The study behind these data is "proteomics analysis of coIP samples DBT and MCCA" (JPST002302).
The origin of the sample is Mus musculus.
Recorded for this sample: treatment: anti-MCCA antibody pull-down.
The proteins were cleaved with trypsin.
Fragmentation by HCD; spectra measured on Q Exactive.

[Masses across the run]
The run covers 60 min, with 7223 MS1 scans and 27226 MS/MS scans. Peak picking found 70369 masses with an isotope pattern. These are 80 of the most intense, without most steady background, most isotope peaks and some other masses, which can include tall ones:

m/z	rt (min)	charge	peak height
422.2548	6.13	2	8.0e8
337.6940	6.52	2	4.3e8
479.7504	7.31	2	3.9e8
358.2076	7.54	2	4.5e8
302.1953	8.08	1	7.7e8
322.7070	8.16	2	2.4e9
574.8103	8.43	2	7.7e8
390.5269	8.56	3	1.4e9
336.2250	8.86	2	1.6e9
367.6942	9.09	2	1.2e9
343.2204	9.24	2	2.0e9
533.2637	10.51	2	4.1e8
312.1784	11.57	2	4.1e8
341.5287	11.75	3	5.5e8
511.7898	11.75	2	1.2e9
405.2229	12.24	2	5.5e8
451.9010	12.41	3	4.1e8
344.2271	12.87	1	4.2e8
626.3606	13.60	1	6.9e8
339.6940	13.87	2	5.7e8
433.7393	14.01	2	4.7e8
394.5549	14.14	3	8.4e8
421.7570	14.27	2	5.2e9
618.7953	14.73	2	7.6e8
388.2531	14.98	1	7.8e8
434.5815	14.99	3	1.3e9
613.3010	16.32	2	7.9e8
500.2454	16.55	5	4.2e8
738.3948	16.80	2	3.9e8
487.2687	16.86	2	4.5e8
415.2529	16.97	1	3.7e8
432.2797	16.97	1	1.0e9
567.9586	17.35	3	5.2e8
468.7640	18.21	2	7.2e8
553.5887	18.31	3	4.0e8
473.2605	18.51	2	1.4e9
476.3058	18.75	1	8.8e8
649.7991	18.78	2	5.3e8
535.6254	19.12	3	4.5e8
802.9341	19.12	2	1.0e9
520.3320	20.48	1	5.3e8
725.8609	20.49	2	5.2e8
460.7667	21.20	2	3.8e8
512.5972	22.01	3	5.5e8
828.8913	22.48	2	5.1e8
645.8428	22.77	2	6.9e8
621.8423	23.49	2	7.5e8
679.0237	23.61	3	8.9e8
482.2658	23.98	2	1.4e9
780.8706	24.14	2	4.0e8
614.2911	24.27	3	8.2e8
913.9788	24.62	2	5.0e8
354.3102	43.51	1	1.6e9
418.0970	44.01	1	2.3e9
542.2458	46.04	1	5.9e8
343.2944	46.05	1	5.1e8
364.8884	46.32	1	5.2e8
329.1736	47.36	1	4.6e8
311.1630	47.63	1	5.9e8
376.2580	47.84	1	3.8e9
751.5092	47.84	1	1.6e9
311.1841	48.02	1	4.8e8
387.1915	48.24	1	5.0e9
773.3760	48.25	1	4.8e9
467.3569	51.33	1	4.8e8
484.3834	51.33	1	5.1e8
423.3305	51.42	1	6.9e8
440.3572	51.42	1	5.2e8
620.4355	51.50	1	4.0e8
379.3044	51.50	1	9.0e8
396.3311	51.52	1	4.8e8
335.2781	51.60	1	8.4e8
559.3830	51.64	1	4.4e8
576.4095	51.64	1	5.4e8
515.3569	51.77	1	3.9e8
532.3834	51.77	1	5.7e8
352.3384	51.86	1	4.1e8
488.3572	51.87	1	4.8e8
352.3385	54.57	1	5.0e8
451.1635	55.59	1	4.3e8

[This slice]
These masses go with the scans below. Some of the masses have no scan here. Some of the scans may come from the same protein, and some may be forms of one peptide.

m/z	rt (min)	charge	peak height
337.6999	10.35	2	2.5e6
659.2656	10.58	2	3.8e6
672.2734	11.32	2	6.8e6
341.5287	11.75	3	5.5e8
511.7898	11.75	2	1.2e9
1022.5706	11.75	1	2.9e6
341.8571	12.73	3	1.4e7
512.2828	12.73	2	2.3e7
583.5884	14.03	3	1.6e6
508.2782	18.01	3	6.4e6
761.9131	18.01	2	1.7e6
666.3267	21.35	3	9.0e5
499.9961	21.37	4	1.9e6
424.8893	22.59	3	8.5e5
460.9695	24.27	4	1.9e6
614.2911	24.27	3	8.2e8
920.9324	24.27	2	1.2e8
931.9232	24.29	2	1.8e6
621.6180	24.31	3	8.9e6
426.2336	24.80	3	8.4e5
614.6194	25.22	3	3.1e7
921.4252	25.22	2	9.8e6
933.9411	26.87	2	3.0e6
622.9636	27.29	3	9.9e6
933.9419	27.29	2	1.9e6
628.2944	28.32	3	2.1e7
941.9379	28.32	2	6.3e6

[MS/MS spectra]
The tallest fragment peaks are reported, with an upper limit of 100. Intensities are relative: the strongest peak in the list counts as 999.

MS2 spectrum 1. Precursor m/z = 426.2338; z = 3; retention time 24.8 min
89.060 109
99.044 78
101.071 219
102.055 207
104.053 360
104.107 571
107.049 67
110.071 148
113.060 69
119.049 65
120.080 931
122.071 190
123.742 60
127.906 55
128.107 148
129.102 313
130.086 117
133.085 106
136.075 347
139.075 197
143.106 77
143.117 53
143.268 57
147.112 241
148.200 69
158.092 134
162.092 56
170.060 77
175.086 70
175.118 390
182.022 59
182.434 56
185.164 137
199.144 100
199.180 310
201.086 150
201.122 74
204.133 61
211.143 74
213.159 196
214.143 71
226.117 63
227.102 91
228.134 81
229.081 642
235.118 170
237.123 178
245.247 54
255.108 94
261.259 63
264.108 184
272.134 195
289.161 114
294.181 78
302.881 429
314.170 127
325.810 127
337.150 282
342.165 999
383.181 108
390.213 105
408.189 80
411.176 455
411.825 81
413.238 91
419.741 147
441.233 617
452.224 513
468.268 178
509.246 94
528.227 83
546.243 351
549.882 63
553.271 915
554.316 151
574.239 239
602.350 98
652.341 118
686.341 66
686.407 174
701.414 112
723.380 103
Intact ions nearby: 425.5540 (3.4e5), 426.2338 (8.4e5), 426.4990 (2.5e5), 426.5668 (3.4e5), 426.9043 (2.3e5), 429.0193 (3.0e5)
Sequence: (+26)-SDIVIAVTYNR
How sure: 85%
Ion assignments: 136.075: imm(Y), 158.092: y1-NH3, 175.118: y1, 201.086: a2, 229.081: b2, 272.134: y2-NH3, 289.161: y2, 314.170: a3, 342.165: b3, 413.238: a4, 441.233: b4, 452.224: y3, 468.268: y8++, 553.271: y4, 554.316: b5, 652.341: y5, 723.380: y6

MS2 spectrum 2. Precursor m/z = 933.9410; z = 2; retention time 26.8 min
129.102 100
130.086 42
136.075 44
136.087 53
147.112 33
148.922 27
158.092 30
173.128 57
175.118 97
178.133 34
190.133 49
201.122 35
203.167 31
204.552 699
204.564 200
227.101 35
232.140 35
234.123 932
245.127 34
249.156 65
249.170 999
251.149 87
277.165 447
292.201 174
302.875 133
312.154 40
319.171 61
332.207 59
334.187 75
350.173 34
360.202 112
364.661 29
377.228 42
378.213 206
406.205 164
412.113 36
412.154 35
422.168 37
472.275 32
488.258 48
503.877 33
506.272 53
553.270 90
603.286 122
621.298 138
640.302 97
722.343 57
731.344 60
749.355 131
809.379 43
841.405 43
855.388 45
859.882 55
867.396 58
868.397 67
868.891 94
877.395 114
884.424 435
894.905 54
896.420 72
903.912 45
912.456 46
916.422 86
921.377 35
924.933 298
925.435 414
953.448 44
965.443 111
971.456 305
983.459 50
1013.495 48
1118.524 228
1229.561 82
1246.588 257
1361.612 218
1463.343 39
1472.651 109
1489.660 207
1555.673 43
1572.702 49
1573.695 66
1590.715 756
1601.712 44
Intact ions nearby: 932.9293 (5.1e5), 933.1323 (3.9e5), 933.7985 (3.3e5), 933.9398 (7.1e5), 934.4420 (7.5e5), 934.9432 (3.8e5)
Sequence: (+26)-LHTQDQFSPFSFSSGR
How sure: 70%
Ion assignments: 158.092: y1-NH3, 175.118: y1, 232.140: y2, 245.127: internal-PF, 249.170: a2, 277.165: b2, 319.171: y3, 360.202: b3-H2O, 378.213: b3, 406.205: y4, 488.258: b4-H2O, 506.272: b4, 553.270: y5, 603.286: b5-H2O, 621.298: b5, 640.302: y6, 722.343: b12-H2O++, 731.344: b12++, 749.355: b6, 809.379: b14-H2O++, 855.388: y15-H2O++, 867.396: y8-NH3, 884.424: y8, 896.420: b7, 924.933: precursor-H2O++, 925.435: precursor-NH3++, 953.448: y9-H2O, 965.443: b8-H2O, 971.456: y9, 983.459: b8, 1118.524: y10, 1229.561: y11-NH3, 1246.588: y11, 1361.612: y12, 1472.651: y13-NH3, 1489.660: y13, 1572.702: y14-H2O, 1573.695: y14-NH3, 1590.715: y14

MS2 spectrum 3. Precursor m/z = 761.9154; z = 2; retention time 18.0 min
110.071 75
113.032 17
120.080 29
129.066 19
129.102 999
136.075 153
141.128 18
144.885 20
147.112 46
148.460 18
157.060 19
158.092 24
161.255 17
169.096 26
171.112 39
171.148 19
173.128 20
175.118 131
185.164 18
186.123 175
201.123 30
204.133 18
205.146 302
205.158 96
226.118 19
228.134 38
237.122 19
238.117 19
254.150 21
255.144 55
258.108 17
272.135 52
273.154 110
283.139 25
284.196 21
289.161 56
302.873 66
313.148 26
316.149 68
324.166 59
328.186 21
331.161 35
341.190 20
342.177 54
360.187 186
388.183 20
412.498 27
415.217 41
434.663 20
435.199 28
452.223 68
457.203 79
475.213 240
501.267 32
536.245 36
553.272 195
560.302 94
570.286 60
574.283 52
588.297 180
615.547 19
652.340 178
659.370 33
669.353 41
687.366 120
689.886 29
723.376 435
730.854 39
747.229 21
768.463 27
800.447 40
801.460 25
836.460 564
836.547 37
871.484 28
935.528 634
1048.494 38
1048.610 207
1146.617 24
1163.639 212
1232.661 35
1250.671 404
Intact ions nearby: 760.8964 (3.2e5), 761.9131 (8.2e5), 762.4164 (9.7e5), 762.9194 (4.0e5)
Relative to scan 1, the neutral mass is about 246.14 Da heavier. Recurring here: that scan's y1, y2, y3, y4, y5 and y6. Shifted by that mass: that scan's b2 to 475.213 (b5 here), b3 to 588.297 (b6 here), b4 to 687.366 (b7 here), b5 to 800.447 (b8 here).
Sequence: SGKSDIVIAVTYNR
How sure: 99%
Ion assignments: 136.075: imm(Y), 158.092: y1-NH3, 171.112: internal-AV, 173.128: internal-VT-CO, 175.118: y1, 186.123: internal-GK, 201.123: internal-VT, 255.144: b3-H2O, 272.135: y2-NH3, 273.154: b3, 284.196: internal-VIA, 289.161: y2, 313.148: internal-KSD-H2O, 316.149: internal-SDI, 328.186: internal-DIV, 331.161: internal-KSD, 342.177: b4-H2O, 360.187: b4, 388.183: internal-GKSD, 415.217: internal-SDIV, 435.199: y3-NH3, 452.223: y3, 457.203: b5-H2O, 475.213: b5, 536.245: y4-NH3, 553.272: y4, 560.302: a6, 570.286: b6-H2O, 588.297: b6, 652.340: y5, 659.370: a7, 669.353: b7-H2O, 687.366: b7, 689.886: y12++, 723.376: y6, 800.447: b8, 836.460: y7, 871.484: b9, 935.528: y8, 1048.610: y9, 1146.617: y10-NH3, 1163.639: y10, 1232.661: y11-H2O, 1250.671: y11

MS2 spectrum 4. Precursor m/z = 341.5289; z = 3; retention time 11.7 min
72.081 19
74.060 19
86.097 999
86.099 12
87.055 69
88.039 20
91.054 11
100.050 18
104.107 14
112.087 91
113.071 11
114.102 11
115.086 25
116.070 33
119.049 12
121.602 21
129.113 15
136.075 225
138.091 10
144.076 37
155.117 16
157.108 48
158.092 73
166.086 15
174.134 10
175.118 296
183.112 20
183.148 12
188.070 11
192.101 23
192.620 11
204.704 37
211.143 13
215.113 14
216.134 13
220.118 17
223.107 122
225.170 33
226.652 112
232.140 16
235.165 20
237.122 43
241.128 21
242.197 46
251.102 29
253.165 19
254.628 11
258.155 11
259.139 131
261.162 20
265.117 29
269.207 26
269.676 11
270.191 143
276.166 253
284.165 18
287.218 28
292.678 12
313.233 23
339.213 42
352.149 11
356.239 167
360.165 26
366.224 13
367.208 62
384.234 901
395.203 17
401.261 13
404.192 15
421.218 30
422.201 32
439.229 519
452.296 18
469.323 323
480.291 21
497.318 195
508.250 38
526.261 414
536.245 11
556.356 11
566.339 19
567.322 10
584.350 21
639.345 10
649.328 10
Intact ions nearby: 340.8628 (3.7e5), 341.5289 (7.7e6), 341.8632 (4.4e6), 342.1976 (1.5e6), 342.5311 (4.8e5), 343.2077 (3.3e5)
Sequence: RLNISYTR
How sure: 99%
Ion assignments: 74.060: imm(T), 86.097: imm(L/I), 87.055: imm(N), 112.087: imm(R-NH3), 129.113: a1, 136.075: imm(Y), 157.108: y1-H2O, 158.092: y1-NH3, 175.118: y1, 192.620: b3++, 220.118: y3++, 223.107: internal-SY-CO, 237.122: internal-YT-CO, 242.197: a2, 251.102: internal-SY, 253.165: b2-NH3, 254.628: y4-H2O++, 258.155: y2-H2O, 259.139: y2-NH3, 265.117: internal-YT, 270.191: b2, 276.166: y2, 284.165: b5-NH3++, 292.678: b5++, 352.149: internal-SYT, 356.239: a3, 366.224: b3-H2O, 367.208: b3-NH3, 384.234: b3, 421.218: y3-H2O, 422.201: y3-NH3, 439.229: y3, 469.323: a4, 480.291: b4-NH3, 497.318: b4, 508.250: y4-H2O, 526.261: y4, 556.356: a5, 566.339: b5-H2O, 567.322: b5-NH3, 584.350: b5, 639.345: y5

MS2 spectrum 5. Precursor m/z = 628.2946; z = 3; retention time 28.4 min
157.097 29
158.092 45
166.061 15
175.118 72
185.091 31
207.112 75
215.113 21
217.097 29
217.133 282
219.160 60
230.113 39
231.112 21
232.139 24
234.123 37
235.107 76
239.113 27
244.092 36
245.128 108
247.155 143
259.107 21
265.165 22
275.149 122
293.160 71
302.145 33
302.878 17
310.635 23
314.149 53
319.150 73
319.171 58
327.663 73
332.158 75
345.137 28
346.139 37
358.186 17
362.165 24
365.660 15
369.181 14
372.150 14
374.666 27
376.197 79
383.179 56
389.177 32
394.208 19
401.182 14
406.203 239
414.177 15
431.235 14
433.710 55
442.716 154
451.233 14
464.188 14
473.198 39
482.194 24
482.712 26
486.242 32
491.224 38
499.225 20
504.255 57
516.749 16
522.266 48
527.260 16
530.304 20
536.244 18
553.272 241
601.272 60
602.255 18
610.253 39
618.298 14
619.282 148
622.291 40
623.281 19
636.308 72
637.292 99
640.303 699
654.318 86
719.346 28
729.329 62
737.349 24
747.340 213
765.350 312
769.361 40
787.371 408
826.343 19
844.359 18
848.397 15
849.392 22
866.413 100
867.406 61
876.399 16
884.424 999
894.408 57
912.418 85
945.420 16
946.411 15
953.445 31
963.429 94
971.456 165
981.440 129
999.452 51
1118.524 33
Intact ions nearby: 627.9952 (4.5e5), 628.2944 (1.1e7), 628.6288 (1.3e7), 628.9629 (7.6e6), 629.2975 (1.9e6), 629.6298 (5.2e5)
Sequence: (ac)-LHTQDQFSPFSFSSGR
How sure: 90%
Ion assignments: 157.097: internal-SP-CO, 158.092: y1-NH3, 175.118: y1, 185.091: internal-SP, 207.112: internal-FS-CO, 215.113: y2-NH3, 217.097: internal-FS-H2O, 217.133: internal-PF-CO, 230.113: internal-TQ, 232.139: y2, 235.107: internal-FS, 239.113: internal-HT, 244.092: internal-QD, 245.128: internal-PF, 265.165: a2, 275.149: b2-H2O, 293.160: b2, 302.145: y3-NH3, 310.635: b5-NH3++, 314.149: internal-FSP-H2O, 319.150: b5++, 319.171: y3, 332.158: internal-FSP, 345.137: internal-TQD, 372.150: internal-QDQ, 374.666: b6-NH3++, 376.197: b3-H2O, 383.179: b6++, 389.177: y4-NH3, 394.208: b3, 406.203: y4, 433.710: y8-H2O++, 442.716: y8++, 473.198: internal-TQDQ, 491.224: b8-H2O++, 504.255: b4-H2O, 522.266: b4, 536.244: y5-NH3, 553.272: y5, 619.282: b5-H2O, 622.291: b10++, 623.281: y6-NH3, 637.292: b5, 640.303: y6, 747.340: b6-H2O, 765.350: b6, 769.361: y7-H2O, 787.371: y7, 866.413: y8-H2O, 884.424: y8, 894.408: b7-H2O, 912.418: b7, 953.445: y9-H2O, 971.456: y9, 981.440: b8-H2O, 999.452: b8, 1118.524: y10

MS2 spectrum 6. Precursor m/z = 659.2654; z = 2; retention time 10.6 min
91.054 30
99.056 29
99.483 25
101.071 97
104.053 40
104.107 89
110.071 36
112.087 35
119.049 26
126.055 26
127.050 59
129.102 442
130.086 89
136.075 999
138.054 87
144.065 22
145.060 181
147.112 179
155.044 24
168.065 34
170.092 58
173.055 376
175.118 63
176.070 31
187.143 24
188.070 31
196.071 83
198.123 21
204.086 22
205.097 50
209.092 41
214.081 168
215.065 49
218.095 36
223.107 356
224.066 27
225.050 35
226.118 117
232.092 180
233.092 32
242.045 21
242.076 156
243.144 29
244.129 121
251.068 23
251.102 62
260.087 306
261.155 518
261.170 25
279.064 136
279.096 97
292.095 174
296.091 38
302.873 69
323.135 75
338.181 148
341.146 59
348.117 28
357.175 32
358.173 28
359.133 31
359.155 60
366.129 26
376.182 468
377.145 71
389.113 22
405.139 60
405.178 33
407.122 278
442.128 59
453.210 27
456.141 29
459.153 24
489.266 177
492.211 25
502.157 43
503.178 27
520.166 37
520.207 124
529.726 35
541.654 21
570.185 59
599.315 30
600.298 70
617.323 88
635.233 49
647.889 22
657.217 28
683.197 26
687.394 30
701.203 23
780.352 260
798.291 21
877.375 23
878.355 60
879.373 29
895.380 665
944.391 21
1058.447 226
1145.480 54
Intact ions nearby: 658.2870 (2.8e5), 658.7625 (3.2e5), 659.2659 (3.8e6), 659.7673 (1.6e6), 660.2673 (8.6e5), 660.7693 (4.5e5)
Sequence: DGSYDM(diox)QIDNK
How sure: 90%
Ion assignments: 101.071: imm(Q), 104.053: imm(M), 129.102: y1-H2O, 130.086: y1-NH3, 136.075: imm(Y), 145.060: a2, 147.112: y1, 155.044: b2-H2O, 173.055: b2, 223.107: internal-SY-CO, 232.092: a3, 233.092: internal-SY-H2O, 242.076: b3-H2O, 243.144: y2-H2O, 244.129: y2-NH3, 251.068: internal-DM(diox)-CO, 251.102: internal-SY, 260.087: b3, 261.155: y2, 279.064: internal-DM(diox), 279.096: internal-YD, 292.095: internal-M(diox)Q, 348.117: internal-SYD-H2O, 357.175: internal-QID, 358.173: y3-H2O, 359.155: y3-NH3, 366.129: internal-SYD, 376.182: y3, 405.139: b4-H2O, 405.178: internal-M(diox)QI, 407.122: internal-DM(diox)Q, 442.128: internal-YDM(diox), 489.266: y4, 520.166: b5-H2O, 520.207: internal-DM(diox)QI, 529.726: y8++, 570.185: internal-YDM(diox)Q, 599.315: y5-H2O, 600.298: y5-NH3, 617.323: y5, 683.197: b6-H2O, 701.203: b6, 780.352: y6, 877.375: y7-H2O, 878.355: y7-NH3, 895.380: y7, 1058.447: y8, 1145.480: y9

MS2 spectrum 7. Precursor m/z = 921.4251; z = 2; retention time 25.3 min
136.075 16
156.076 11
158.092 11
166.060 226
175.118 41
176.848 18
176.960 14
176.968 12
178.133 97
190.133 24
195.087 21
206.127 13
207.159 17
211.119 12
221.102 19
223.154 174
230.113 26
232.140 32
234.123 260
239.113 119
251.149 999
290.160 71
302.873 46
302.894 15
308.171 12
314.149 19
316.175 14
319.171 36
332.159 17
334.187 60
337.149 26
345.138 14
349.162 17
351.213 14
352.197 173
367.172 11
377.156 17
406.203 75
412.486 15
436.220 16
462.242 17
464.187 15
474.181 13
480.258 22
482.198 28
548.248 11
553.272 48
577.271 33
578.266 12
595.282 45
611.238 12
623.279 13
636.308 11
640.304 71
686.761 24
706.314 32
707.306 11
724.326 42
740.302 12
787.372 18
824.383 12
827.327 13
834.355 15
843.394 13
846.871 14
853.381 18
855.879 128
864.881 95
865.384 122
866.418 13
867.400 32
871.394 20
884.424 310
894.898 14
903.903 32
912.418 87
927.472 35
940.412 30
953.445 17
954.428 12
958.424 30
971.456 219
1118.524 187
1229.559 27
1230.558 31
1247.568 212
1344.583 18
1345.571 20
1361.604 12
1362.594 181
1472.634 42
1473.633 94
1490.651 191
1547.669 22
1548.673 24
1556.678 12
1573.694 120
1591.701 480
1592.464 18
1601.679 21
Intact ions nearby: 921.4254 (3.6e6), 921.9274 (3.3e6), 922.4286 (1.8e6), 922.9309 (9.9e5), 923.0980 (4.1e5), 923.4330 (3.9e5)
Against scan 5, this peptide measures about 41.03 Da lighter. The peaks in common include scan 5's y3, y4, y5, y6, y7, y8, y9 and y10. Shifted by that mass: scan 5's b6 to 724.326, b7 to 871.394, b8 to 958.424.
Sequence: LHTQDQ(deam)FSPFSFSSGR
How sure: 99%
Ion assignments: 158.092: y1-NH3, 175.118: y1, 211.119: internal-HT-CO, 221.102: internal-HT-H2O, 223.154: a2, 230.113: internal-TQ, 232.140: y2, 239.113: internal-HT, 251.149: b2, 314.149: internal-FSP-H2O, 319.171: y3, 332.159: internal-FSP, 334.187: b3-H2O, 345.138: internal-TQD, 349.162: internal-HTQ-H2O, 352.197: b3, 367.172: internal-HTQ, 406.203: y4, 462.242: b4-H2O, 474.181: internal-TQDQ(deam), 480.258: b4, 482.198: internal-HTQD, 553.272: y5, 577.271: b5-H2O, 595.282: b5, 623.279: y6-NH3, 640.304: y6, 706.314: b6-H2O, 724.326: b6, 787.372: y7, 843.394: a7, 853.381: b7-H2O, 855.879: y15-H2O++, 864.881: y15++, 865.384: y15++ isotope, 866.418: y8-H2O, 867.400: y8-NH3, 871.394: b7, 884.424: y8, 912.418: precursor-H2O++, 940.412: b8-H2O, 953.445: y9-H2O, 954.428: y9-NH3, 958.424: b8, 971.456: y9, 1118.524: y10, 1229.559: y11-H2O, 1230.558: y11-H2O isotope, 1247.568: y11, 1344.583: y12-H2O, 1345.571: y12-NH3, 1362.594: y12, 1472.634: y13-H2O, 1473.633: y13-NH3, 1490.651: y13, 1573.694: y14-H2O, 1591.701: y14

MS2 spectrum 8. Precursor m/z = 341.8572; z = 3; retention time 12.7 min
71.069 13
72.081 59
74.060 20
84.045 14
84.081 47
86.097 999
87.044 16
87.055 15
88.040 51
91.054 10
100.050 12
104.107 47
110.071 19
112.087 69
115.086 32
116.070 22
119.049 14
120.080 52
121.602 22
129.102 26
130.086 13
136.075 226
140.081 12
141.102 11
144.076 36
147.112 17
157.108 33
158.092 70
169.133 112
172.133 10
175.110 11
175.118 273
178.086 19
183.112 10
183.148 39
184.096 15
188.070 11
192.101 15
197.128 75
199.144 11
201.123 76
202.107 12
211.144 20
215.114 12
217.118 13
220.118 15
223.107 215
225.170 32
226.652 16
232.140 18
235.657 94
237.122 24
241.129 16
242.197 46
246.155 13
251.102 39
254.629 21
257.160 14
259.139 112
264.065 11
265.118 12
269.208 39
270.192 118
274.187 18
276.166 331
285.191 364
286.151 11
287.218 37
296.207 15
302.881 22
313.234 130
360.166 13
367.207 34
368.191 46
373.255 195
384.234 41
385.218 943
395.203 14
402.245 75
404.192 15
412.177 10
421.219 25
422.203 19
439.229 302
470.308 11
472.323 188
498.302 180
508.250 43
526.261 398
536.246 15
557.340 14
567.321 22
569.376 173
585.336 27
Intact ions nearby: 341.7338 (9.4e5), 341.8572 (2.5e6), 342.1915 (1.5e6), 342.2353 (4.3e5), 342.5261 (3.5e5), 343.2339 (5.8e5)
Relative to scan 4, this peptide measures about 0.98 Da heavier. The peaks in common include that scan's b2, y1, y2, y3, y3++ and y4. Moved by the same mass: that scan's b3 to 385.218, b4 to 498.302, b5 to 585.336.
Sequence: RLN(deam)ISYTR
How sure: 99%
Ion assignments: 74.060: imm(T), 86.097: imm(L/I), 112.087: imm(R-NH3), 136.075: imm(Y), 157.108: y1-H2O, 158.092: y1-NH3, 175.118: y1, 183.112: internal-IS-H2O, 201.123: internal-IS, 220.118: y3++, 223.107: internal-SY-CO, 237.122: internal-YT-CO, 242.197: a2, 251.102: internal-SY, 254.629: y4-H2O++, 259.139: y2-NH3, 265.118: internal-YT, 270.192: b2, 276.166: y2, 367.207: b3-H2O, 368.191: b3-NH3, 385.218: b3, 421.219: y3-H2O, 422.203: y3-NH3, 439.229: y3, 470.308: a4, 498.302: b4, 508.250: y4-H2O, 526.261: y4, 557.340: a5, 567.321: b5-H2O, 585.336: b5

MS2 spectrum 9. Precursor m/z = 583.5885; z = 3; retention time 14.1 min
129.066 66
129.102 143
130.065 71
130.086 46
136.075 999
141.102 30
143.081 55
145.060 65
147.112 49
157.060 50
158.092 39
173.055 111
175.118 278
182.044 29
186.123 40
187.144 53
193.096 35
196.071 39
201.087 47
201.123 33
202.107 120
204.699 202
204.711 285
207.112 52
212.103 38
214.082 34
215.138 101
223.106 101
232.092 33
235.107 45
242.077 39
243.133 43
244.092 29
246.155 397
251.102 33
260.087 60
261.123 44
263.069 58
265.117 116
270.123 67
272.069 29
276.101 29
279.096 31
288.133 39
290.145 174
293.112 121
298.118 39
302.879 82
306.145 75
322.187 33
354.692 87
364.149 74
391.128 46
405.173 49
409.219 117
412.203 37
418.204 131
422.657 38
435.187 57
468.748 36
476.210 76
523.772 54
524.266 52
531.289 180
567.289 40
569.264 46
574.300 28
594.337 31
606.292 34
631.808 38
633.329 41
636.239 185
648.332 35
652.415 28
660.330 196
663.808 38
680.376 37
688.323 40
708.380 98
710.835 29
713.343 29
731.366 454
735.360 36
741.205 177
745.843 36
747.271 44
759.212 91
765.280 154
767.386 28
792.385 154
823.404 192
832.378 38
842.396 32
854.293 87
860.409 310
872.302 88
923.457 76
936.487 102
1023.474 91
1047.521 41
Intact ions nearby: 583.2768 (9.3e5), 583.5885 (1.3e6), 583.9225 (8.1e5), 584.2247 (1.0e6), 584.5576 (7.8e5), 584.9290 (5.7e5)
Sequence: DGSYDM(ox)QIDNK(cam)SFR
How sure: 90%
Ion assignments: 136.075: imm(Y), 145.060: a2, 158.092: y1-NH3, 173.055: b2, 175.118: y1, 232.092: a3, 242.077: b3-H2O, 260.087: b3, 322.187: y2, 354.692: y5++, 391.128: internal-DM(ox)Q, 409.219: y3, 412.203: y6++, 468.748: y7++, 523.772: y8-H2O++, 524.266: y8-NH3++, 594.337: y4, 606.292: y9++, 631.808: y10-CH4SO++, 663.808: y10++, 708.380: y5, 823.404: y6, 936.487: y7, 1047.521: y8-NH3

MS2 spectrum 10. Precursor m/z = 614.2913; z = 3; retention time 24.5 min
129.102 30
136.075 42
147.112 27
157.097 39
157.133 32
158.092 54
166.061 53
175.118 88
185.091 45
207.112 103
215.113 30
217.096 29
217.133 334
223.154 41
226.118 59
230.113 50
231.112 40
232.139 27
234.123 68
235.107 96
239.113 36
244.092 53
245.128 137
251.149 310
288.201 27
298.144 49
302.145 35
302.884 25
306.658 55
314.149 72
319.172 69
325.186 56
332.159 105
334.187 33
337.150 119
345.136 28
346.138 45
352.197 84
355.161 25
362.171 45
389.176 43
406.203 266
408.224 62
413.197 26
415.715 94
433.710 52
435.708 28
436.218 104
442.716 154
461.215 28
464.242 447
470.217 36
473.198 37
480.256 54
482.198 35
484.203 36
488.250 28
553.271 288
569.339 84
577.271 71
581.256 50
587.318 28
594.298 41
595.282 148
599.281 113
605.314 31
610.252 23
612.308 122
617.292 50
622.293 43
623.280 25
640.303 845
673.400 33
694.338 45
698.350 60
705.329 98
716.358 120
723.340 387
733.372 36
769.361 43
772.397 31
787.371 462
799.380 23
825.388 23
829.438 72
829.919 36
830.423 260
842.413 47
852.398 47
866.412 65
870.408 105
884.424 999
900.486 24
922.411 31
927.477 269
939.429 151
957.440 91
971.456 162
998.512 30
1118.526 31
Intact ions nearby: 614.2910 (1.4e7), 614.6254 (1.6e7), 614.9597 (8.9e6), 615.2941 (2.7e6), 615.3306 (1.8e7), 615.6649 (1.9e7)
Relative to scan 7, this peptide measures about 0.98 Da lighter. The peaks in common include scan 7's y3, y4, y5, y6, y7, y8, y9 and y10. Moved by the same mass: scan 7's b6 to 723.340, b7 to 870.408, b8 to 957.440.
Sequence: LHTQDQFSPFSFSSGR
How sure: 99%
Ion assignments: 157.097: internal-SP-CO, 158.092: y1-NH3, 175.118: y1, 185.091: internal-SP, 207.112: internal-FS-CO, 215.113: y2-NH3, 217.096: internal-FS-H2O, 217.133: internal-PF-CO, 223.154: a2, 230.113: internal-TQ, 232.139: y2, 235.107: internal-FS, 239.113: internal-HT, 244.092: internal-QD, 245.128: internal-PF, 251.149: b2, 298.144: b5++, 302.145: y3-NH3, 314.149: internal-FSP-H2O, 319.172: y3, 332.159: internal-FSP, 334.187: b3-H2O, 352.197: b3, 362.171: b6++, 389.176: y4-NH3, 406.203: y4, 433.710: y8-H2O++, 435.708: b7++, 442.716: y8++, 470.217: b8-H2O++, 473.198: internal-TQDQ, 480.256: b4, 482.198: internal-HTQD, 553.271: y5, 577.271: b5-H2O, 595.282: b5, 622.293: y6-H2O, 623.280: y6-NH3, 640.303: y6, 705.329: b6-H2O, 723.340: b6, 769.361: y7-H2O, 787.371: y7, 842.413: a7, 852.398: b7-H2O, 866.412: y8-H2O, 870.408: b7, 884.424: y8, 939.429: b8-H2O, 957.440: b8, 971.456: y9, 1118.526: y10

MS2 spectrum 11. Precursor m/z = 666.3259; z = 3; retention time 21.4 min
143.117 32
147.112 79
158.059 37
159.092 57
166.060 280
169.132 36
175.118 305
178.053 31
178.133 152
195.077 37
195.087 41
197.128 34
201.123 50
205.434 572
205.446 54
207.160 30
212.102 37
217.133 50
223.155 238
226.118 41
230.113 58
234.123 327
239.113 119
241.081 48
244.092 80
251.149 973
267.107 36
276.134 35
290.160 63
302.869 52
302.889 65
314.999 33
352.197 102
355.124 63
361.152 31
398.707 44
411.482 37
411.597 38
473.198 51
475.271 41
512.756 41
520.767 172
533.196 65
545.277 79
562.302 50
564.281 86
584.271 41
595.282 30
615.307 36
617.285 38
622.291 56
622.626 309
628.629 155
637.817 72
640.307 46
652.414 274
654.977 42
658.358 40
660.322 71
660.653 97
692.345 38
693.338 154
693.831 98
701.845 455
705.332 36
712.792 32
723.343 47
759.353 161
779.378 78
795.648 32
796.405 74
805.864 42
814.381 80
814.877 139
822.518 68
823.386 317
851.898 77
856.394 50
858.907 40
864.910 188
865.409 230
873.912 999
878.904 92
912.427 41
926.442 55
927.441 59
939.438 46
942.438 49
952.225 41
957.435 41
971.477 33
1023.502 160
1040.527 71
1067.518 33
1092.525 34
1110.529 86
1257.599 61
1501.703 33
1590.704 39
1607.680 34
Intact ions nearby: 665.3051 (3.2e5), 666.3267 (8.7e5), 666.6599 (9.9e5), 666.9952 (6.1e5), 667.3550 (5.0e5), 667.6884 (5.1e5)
Against scan 10, the neutral mass is about 156.10 Da heavier. The peaks in common include that scan's b2, b3, b5, b6, b8 and y1. Moved by the same mass, divided by the ion's charge: scan 10's y3 to 475.271 (y4 here), y4 to 562.302 (y5 here), y6 to 796.405 (y7 here), y8 to 1040.527 (y9 here), y8++ to 520.767 (y9++ here).
Sequence: LHTQDQFSPFSFSSGRR
How sure: 99%
Ion assignments: 175.118: y1, 212.102: internal-TQ-H2O, 223.155: a2, 230.113: internal-TQ, 239.113: internal-HT, 244.092: internal-QD, 251.149: b2, 276.134: internal-QF, 352.197: b3, 398.707: y7++, 473.198: internal-TQDQ, 475.271: y4, 520.767: y9++, 545.277: y5-NH3, 562.302: y5, 564.281: y10++, 595.282: b5, 628.629: y16+++, 637.817: y11++, 660.322: precursor-H2O+++, 660.653: precursor-NH3+++, 692.345: y6-NH3, 693.338: y12-NH3++, 701.845: y12++, 705.332: b6-H2O, 723.343: b6, 759.353: y13++, 779.378: y7-NH3, 796.405: y7, 814.381: y14-H2O++, 814.877: y14-NH3++, 823.386: y14++, 864.910: y15-H2O++, 865.409: y15-H2O++ isotope, 873.912: y15++, 926.442: y8-NH3, 927.441: y8-NH3 isotope, 939.438: b8-H2O, 942.438: y16++, 957.435: b8, 1023.502: y9-NH3, 1040.527: y9, 1110.529: y10-NH3, 1257.599: y11-NH3

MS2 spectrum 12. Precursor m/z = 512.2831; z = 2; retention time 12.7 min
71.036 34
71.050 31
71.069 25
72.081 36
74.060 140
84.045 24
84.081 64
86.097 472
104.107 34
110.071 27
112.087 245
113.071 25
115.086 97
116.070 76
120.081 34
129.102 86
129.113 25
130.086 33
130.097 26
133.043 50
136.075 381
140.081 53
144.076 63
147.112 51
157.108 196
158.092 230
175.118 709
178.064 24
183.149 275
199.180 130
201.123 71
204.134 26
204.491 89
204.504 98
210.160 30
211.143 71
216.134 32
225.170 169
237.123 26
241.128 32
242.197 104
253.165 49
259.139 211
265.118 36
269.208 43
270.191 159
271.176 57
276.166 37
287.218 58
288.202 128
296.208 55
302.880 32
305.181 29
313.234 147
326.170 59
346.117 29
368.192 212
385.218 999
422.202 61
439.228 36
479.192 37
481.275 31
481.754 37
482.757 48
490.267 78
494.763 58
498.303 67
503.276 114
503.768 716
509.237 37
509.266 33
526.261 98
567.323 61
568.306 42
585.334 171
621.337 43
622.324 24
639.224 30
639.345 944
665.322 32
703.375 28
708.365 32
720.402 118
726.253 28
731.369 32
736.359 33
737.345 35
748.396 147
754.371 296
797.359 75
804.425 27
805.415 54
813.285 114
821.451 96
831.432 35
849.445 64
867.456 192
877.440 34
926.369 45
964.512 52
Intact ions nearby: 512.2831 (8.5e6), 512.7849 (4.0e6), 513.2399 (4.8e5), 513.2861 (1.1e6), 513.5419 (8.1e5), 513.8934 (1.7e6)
Same neutral mass as scan 8, in a different charge state and at about the same time. The peaks in common include that scan's b2, b3, b4, b5, y1, y2, y3 and y4.
Sequence: RLN(deam)ISYTR
How sure: 99%
Ion assignments: 74.060: imm(T), 86.097: imm(L/I), 112.087: imm(R-NH3), 129.113: a1, 136.075: imm(Y), 157.108: y1-H2O, 158.092: y1-NH3, 175.118: y1, 201.123: internal-IS, 237.123: internal-YT-CO, 242.197: a2, 253.165: b2-NH3, 259.139: y2-NH3, 265.118: internal-YT, 270.191: b2, 276.166: y2, 368.192: b3-NH3, 385.218: b3, 422.202: y3-NH3, 439.228: y3, 481.275: b4-NH3, 498.303: b4, 503.276: precursor-H2O++, 503.768: precursor-NH3++, 509.237: y4-NH3, 526.261: y4, 567.323: b5-H2O, 568.306: b5-NH3, 585.334: b5, 621.337: y5-H2O, 622.324: y5-NH3, 639.345: y5, 720.402: a6, 731.369: b6-NH3, 736.359: y6-H2O, 737.345: y6-NH3, 748.396: b6, 754.371: y6, 821.451: a7, 831.432: b7-H2O, 849.445: b7, 867.456: y7

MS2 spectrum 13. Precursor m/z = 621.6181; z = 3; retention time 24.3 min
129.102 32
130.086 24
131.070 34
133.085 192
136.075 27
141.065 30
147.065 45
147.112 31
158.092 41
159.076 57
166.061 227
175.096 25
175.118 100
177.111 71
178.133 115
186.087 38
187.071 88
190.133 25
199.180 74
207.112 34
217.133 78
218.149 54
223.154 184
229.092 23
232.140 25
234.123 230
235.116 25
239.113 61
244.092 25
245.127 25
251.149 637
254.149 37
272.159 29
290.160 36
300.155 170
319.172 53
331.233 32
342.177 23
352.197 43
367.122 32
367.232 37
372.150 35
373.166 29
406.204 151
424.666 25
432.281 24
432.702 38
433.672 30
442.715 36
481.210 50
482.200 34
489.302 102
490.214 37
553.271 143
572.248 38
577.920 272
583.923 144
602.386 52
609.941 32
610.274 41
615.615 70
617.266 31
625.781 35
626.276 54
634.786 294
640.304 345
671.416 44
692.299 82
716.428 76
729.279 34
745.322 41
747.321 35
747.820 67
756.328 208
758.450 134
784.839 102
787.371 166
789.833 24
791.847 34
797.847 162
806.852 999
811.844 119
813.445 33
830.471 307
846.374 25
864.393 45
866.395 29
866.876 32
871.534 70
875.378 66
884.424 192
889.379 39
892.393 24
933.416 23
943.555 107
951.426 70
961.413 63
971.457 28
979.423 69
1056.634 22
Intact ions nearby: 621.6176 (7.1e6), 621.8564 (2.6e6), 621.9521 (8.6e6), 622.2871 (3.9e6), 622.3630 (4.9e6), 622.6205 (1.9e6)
Relative to scan 10, the neutral mass is about 21.98 Da heavier. The peaks in common include scan 10's y3, y4, y5, y6, y7, y8, y8++ and y9. Moved by the same mass, divided by the ion's charge: scan 10's b5 to 617.266, b6 to 745.322, b6++ to 373.166, b7 to 892.393, b8 to 979.423.
Sequence: LHTQDQFSPFSFSSGR with a sodium ion in place of a proton (+21.982 Da); the site is not settled
How sure: 90%
Ion assignments: 158.092: y1-NH3, 175.118: y1, 217.133: internal-PF-CO, 223.154: a2, 232.140: y2, 239.113: internal-HT, 245.127: internal-PF, 251.149: b2, 319.172: y3, 352.197: b3, 367.122: internal-TQD(na), 373.166: b6++, 406.204: y4, 442.715: y8++, 481.210: b8-H2O++, 490.214: b8++, 553.271: y5, 583.923: y15+++, 615.615: precursor-H2O+++, 617.266: b5, 640.304: y6, 692.299: y12++, 745.322: b6, 747.321: y13-H2O++, 747.820: y13-NH3++, 756.328: y13++, 787.371: y7, 797.847: y14-H2O++, 806.852: y14++, 864.393: a7, 866.876: y15-NH3++, 875.378: y15++, 884.424: y8, 892.393: b7, 951.426: a8, 961.413: b8-H2O, 971.457: y9, 979.423: b8

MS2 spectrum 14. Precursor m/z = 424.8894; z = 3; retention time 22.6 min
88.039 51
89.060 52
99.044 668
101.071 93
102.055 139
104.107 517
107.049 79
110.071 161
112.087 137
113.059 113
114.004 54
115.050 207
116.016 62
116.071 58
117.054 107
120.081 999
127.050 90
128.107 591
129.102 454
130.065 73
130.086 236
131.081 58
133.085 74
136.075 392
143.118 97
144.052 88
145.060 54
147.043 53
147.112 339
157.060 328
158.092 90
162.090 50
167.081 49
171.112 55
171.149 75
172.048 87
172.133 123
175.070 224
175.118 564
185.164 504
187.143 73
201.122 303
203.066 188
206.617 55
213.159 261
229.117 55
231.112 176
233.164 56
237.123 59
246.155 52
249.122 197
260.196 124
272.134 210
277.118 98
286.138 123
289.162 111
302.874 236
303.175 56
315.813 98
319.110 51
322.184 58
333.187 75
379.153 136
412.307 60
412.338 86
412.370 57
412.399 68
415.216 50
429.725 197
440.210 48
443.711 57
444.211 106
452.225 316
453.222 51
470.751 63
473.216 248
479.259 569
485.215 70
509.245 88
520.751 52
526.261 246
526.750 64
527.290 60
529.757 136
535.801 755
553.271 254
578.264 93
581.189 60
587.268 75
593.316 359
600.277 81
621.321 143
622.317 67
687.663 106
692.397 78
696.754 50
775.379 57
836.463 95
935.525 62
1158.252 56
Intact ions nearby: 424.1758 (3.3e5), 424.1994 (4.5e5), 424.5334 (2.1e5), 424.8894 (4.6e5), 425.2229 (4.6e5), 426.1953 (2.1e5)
Sequence: no peptide assigned

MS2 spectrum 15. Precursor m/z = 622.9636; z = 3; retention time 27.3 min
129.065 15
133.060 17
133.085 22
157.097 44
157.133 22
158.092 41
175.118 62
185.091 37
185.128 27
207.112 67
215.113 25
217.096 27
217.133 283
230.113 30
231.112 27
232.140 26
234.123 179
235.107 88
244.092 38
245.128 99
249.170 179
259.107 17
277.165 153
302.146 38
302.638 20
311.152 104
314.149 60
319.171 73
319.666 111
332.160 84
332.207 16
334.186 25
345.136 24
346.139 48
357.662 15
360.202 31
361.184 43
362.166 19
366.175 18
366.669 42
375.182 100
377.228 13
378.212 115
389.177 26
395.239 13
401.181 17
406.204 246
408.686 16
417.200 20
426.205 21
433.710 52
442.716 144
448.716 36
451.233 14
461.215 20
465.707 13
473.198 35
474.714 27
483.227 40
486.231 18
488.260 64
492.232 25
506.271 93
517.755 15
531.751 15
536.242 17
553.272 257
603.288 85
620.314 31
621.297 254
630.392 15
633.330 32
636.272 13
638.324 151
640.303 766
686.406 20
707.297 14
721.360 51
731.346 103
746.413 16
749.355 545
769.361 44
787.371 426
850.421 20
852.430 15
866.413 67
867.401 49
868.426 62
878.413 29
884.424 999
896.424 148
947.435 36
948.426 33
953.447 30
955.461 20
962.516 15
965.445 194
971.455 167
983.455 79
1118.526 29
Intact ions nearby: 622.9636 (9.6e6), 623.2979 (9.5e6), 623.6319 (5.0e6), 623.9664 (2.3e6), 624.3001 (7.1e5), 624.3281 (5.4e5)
Relative to scan 10, the neutral mass is about 26.02 Da heavier. Shared peaks include scan 10's y4, y5, y6, y7, y8, y8++, y9 and y10. Moved by the same mass, divided by the ion's charge: that scan's b2 to 277.165, b3 to 378.212, b4 to 506.271, b5 to 621.297, b5++ to 311.152.
Sequence: (+26)-LHTQDQFSPFSFSSGR
How sure: 90%
Ion assignments: 157.097: internal-SP-CO, 158.092: y1-NH3, 175.118: y1, 185.091: internal-SP, 207.112: internal-FS-CO, 215.113: y2-NH3, 217.096: internal-FS-H2O, 230.113: internal-TQ, 232.140: y2, 235.107: internal-FS, 244.092: internal-QD, 245.128: b4-NH3++, 249.170: a2, 277.165: b2, 302.146: y3-NH3, 302.638: b5-NH3++, 311.152: b5++, 314.149: internal-FSP-H2O, 319.171: y3, 332.160: internal-FSP, 360.202: b3-H2O, 366.175: b6-H2O++, 366.669: b6-NH3++, 375.182: b6++, 378.212: b3, 389.177: y4-NH3, 406.204: y4, 433.710: y8-H2O++, 442.716: y8++, 448.716: b7++, 473.198: internal-TQDQ, 483.227: b8-H2O++, 486.231: y9++, 488.260: b4-H2O, 492.232: b8++, 506.271: b4, 531.751: b9-H2O++, 536.242: y5-NH3, 553.272: y5, 603.288: b5-H2O, 621.297: b5, 640.303: y6, 721.360: a6, 731.346: b12++, 749.355: b6, 769.361: y7-H2O, 787.371: y7, 866.413: y8-H2O, 867.401: y8-NH3, 868.426: a7, 878.413: b7-H2O, 884.424: y8, 896.424: b7, 953.447: y9-H2O, 955.461: a8, 965.445: b8-H2O, 971.455: y9, 983.455: b8, 1118.526: y10

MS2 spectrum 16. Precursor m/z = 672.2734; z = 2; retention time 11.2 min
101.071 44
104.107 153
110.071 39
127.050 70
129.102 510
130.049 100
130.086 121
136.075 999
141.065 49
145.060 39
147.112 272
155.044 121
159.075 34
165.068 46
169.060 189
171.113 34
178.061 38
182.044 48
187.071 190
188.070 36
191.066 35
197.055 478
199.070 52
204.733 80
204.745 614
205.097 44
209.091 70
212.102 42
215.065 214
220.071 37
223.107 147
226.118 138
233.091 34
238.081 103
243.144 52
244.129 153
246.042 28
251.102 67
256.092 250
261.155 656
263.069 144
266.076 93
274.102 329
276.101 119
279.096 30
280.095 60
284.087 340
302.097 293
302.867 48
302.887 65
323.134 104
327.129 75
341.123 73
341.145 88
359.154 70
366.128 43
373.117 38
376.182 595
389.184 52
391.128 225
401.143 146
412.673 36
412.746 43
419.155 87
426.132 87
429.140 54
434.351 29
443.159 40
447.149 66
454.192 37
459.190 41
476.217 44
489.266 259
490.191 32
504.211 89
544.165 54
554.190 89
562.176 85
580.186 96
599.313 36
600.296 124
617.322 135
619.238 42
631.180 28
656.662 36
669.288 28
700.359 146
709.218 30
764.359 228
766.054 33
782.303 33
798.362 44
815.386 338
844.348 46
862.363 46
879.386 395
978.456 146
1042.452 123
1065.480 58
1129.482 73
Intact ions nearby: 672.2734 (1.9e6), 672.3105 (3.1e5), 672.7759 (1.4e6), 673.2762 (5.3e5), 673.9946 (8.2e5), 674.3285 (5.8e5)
Relative to scan 6, this peptide measures about 26.02 Da heavier. Shared peaks include scan 6's y1, y2, y3, y4 and y5.
Sequence: (ac)-DGSYDM(ox)QIDNK
How sure: 85%
Ion assignments: 101.071: imm(Q), 127.050: internal-GS-H2O, 129.102: y1-H2O, 130.049: a1, 130.086: y1-NH3, 136.075: imm(Y), 145.060: internal-GS, 147.112: y1, 187.071: a2, 197.055: b2-H2O, 215.065: b2, 223.107: internal-SY-CO, 233.091: internal-SY-H2O, 243.144: y2-H2O, 244.129: y2-NH3, 251.102: internal-SY, 261.155: y2, 263.069: internal-DM(ox), 274.102: a3, 276.101: internal-M(ox)Q, 279.096: internal-YD, 284.087: b3-H2O, 302.097: b3, 359.154: y3-NH3, 366.128: internal-SYD, 376.182: y3, 389.184: internal-M(ox)QI, 391.128: internal-DM(ox)Q, 426.132: internal-YDM(ox), 447.149: b4-H2O, 489.266: y4, 504.211: internal-DM(ox)QI, 554.190: internal-YDM(ox)Q, 562.176: b5-H2O, 580.186: b5, 599.313: y5-H2O, 600.296: y5-NH3, 617.322: y5, 700.359: y6-CH4SO, 709.218: b6-H2O, 764.359: y6, 815.386: y7-CH4SO, 862.363: y7-NH3, 879.386: y7, 978.456: y8-CH4SO, 1042.452: y8, 1065.480: y9-CH4SO, 1129.482: y9

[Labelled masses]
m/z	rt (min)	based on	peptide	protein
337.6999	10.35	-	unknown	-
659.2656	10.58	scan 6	DGSYDM(diox)QIDNK	Mccc1
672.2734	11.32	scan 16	(ac)-DGSYDM(ox)QIDNK	Mccc1
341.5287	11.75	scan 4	RLNISYTR	Mccc1
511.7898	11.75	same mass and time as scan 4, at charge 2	RLNISYTR	Mccc1
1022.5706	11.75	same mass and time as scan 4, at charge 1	RLNISYTR	Mccc1
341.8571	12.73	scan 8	RLN(deam)ISYTR	Mccc1
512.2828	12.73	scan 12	RLN(deam)ISYTR	Mccc1
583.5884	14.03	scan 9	DGSYDM(ox)QIDNK(cam)SFR	Mccc1
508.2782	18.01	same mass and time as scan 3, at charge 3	SGKSDIVIAVTYNR	Mccc1
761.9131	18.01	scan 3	SGKSDIVIAVTYNR	Mccc1
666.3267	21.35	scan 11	LHTQDQFSPFSFSSGRR	Mccc1
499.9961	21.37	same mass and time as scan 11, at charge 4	LHTQDQFSPFSFSSGRR	Mccc1
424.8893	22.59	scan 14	unknown	-
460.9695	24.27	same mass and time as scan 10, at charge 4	LHTQDQFSPFSFSSGR	Mccc1
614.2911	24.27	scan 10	LHTQDQFSPFSFSSGR	Mccc1
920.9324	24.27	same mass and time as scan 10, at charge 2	LHTQDQFSPFSFSSGR	Mccc1
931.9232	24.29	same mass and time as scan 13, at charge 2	LHTQDQFSPFSFSSGR, carrying a sodium ion in place of a proton (+21.982 Da) at an undetermined site	Mccc1
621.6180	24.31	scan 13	LHTQDQFSPFSFSSGR and a sodium ion in place of a proton (+21.982 Da), position not fixed by the fragments	Mccc1
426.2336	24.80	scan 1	(+26)-SDIVIAVTYNR	Mccc1
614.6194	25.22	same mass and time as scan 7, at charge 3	LHTQDQ(deam)FSPFSFSSGR	Mccc1
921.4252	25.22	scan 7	LHTQDQ(deam)FSPFSFSSGR	Mccc1
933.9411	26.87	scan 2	(+26)-LHTQDQFSPFSFSSGR (uncertain)	Mccc1, if the peptide is right
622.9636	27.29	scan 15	(+26)-LHTQDQFSPFSFSSGR	Mccc1
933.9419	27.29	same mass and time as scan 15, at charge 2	(+26)-LHTQDQFSPFSFSSGR	Mccc1
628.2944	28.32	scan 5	(ac)-LHTQDQFSPFSFSSGR	Mccc1
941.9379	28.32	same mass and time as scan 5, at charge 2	(ac)-LHTQDQFSPFSFSSGR	Mccc1

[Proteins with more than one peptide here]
- Scans 1, 3, 4, 5, 6, 7, 8, 9, 10, 11, 12, 13, 15 and 16: 7 peptides of Methylcrotonoyl-CoA carboxylase subunit alpha, mitochondrial (Mccc1, Q99MR8). These scans cover residues 524-547 and 553-580 of its 717 residues. Scan 2 may belong here too.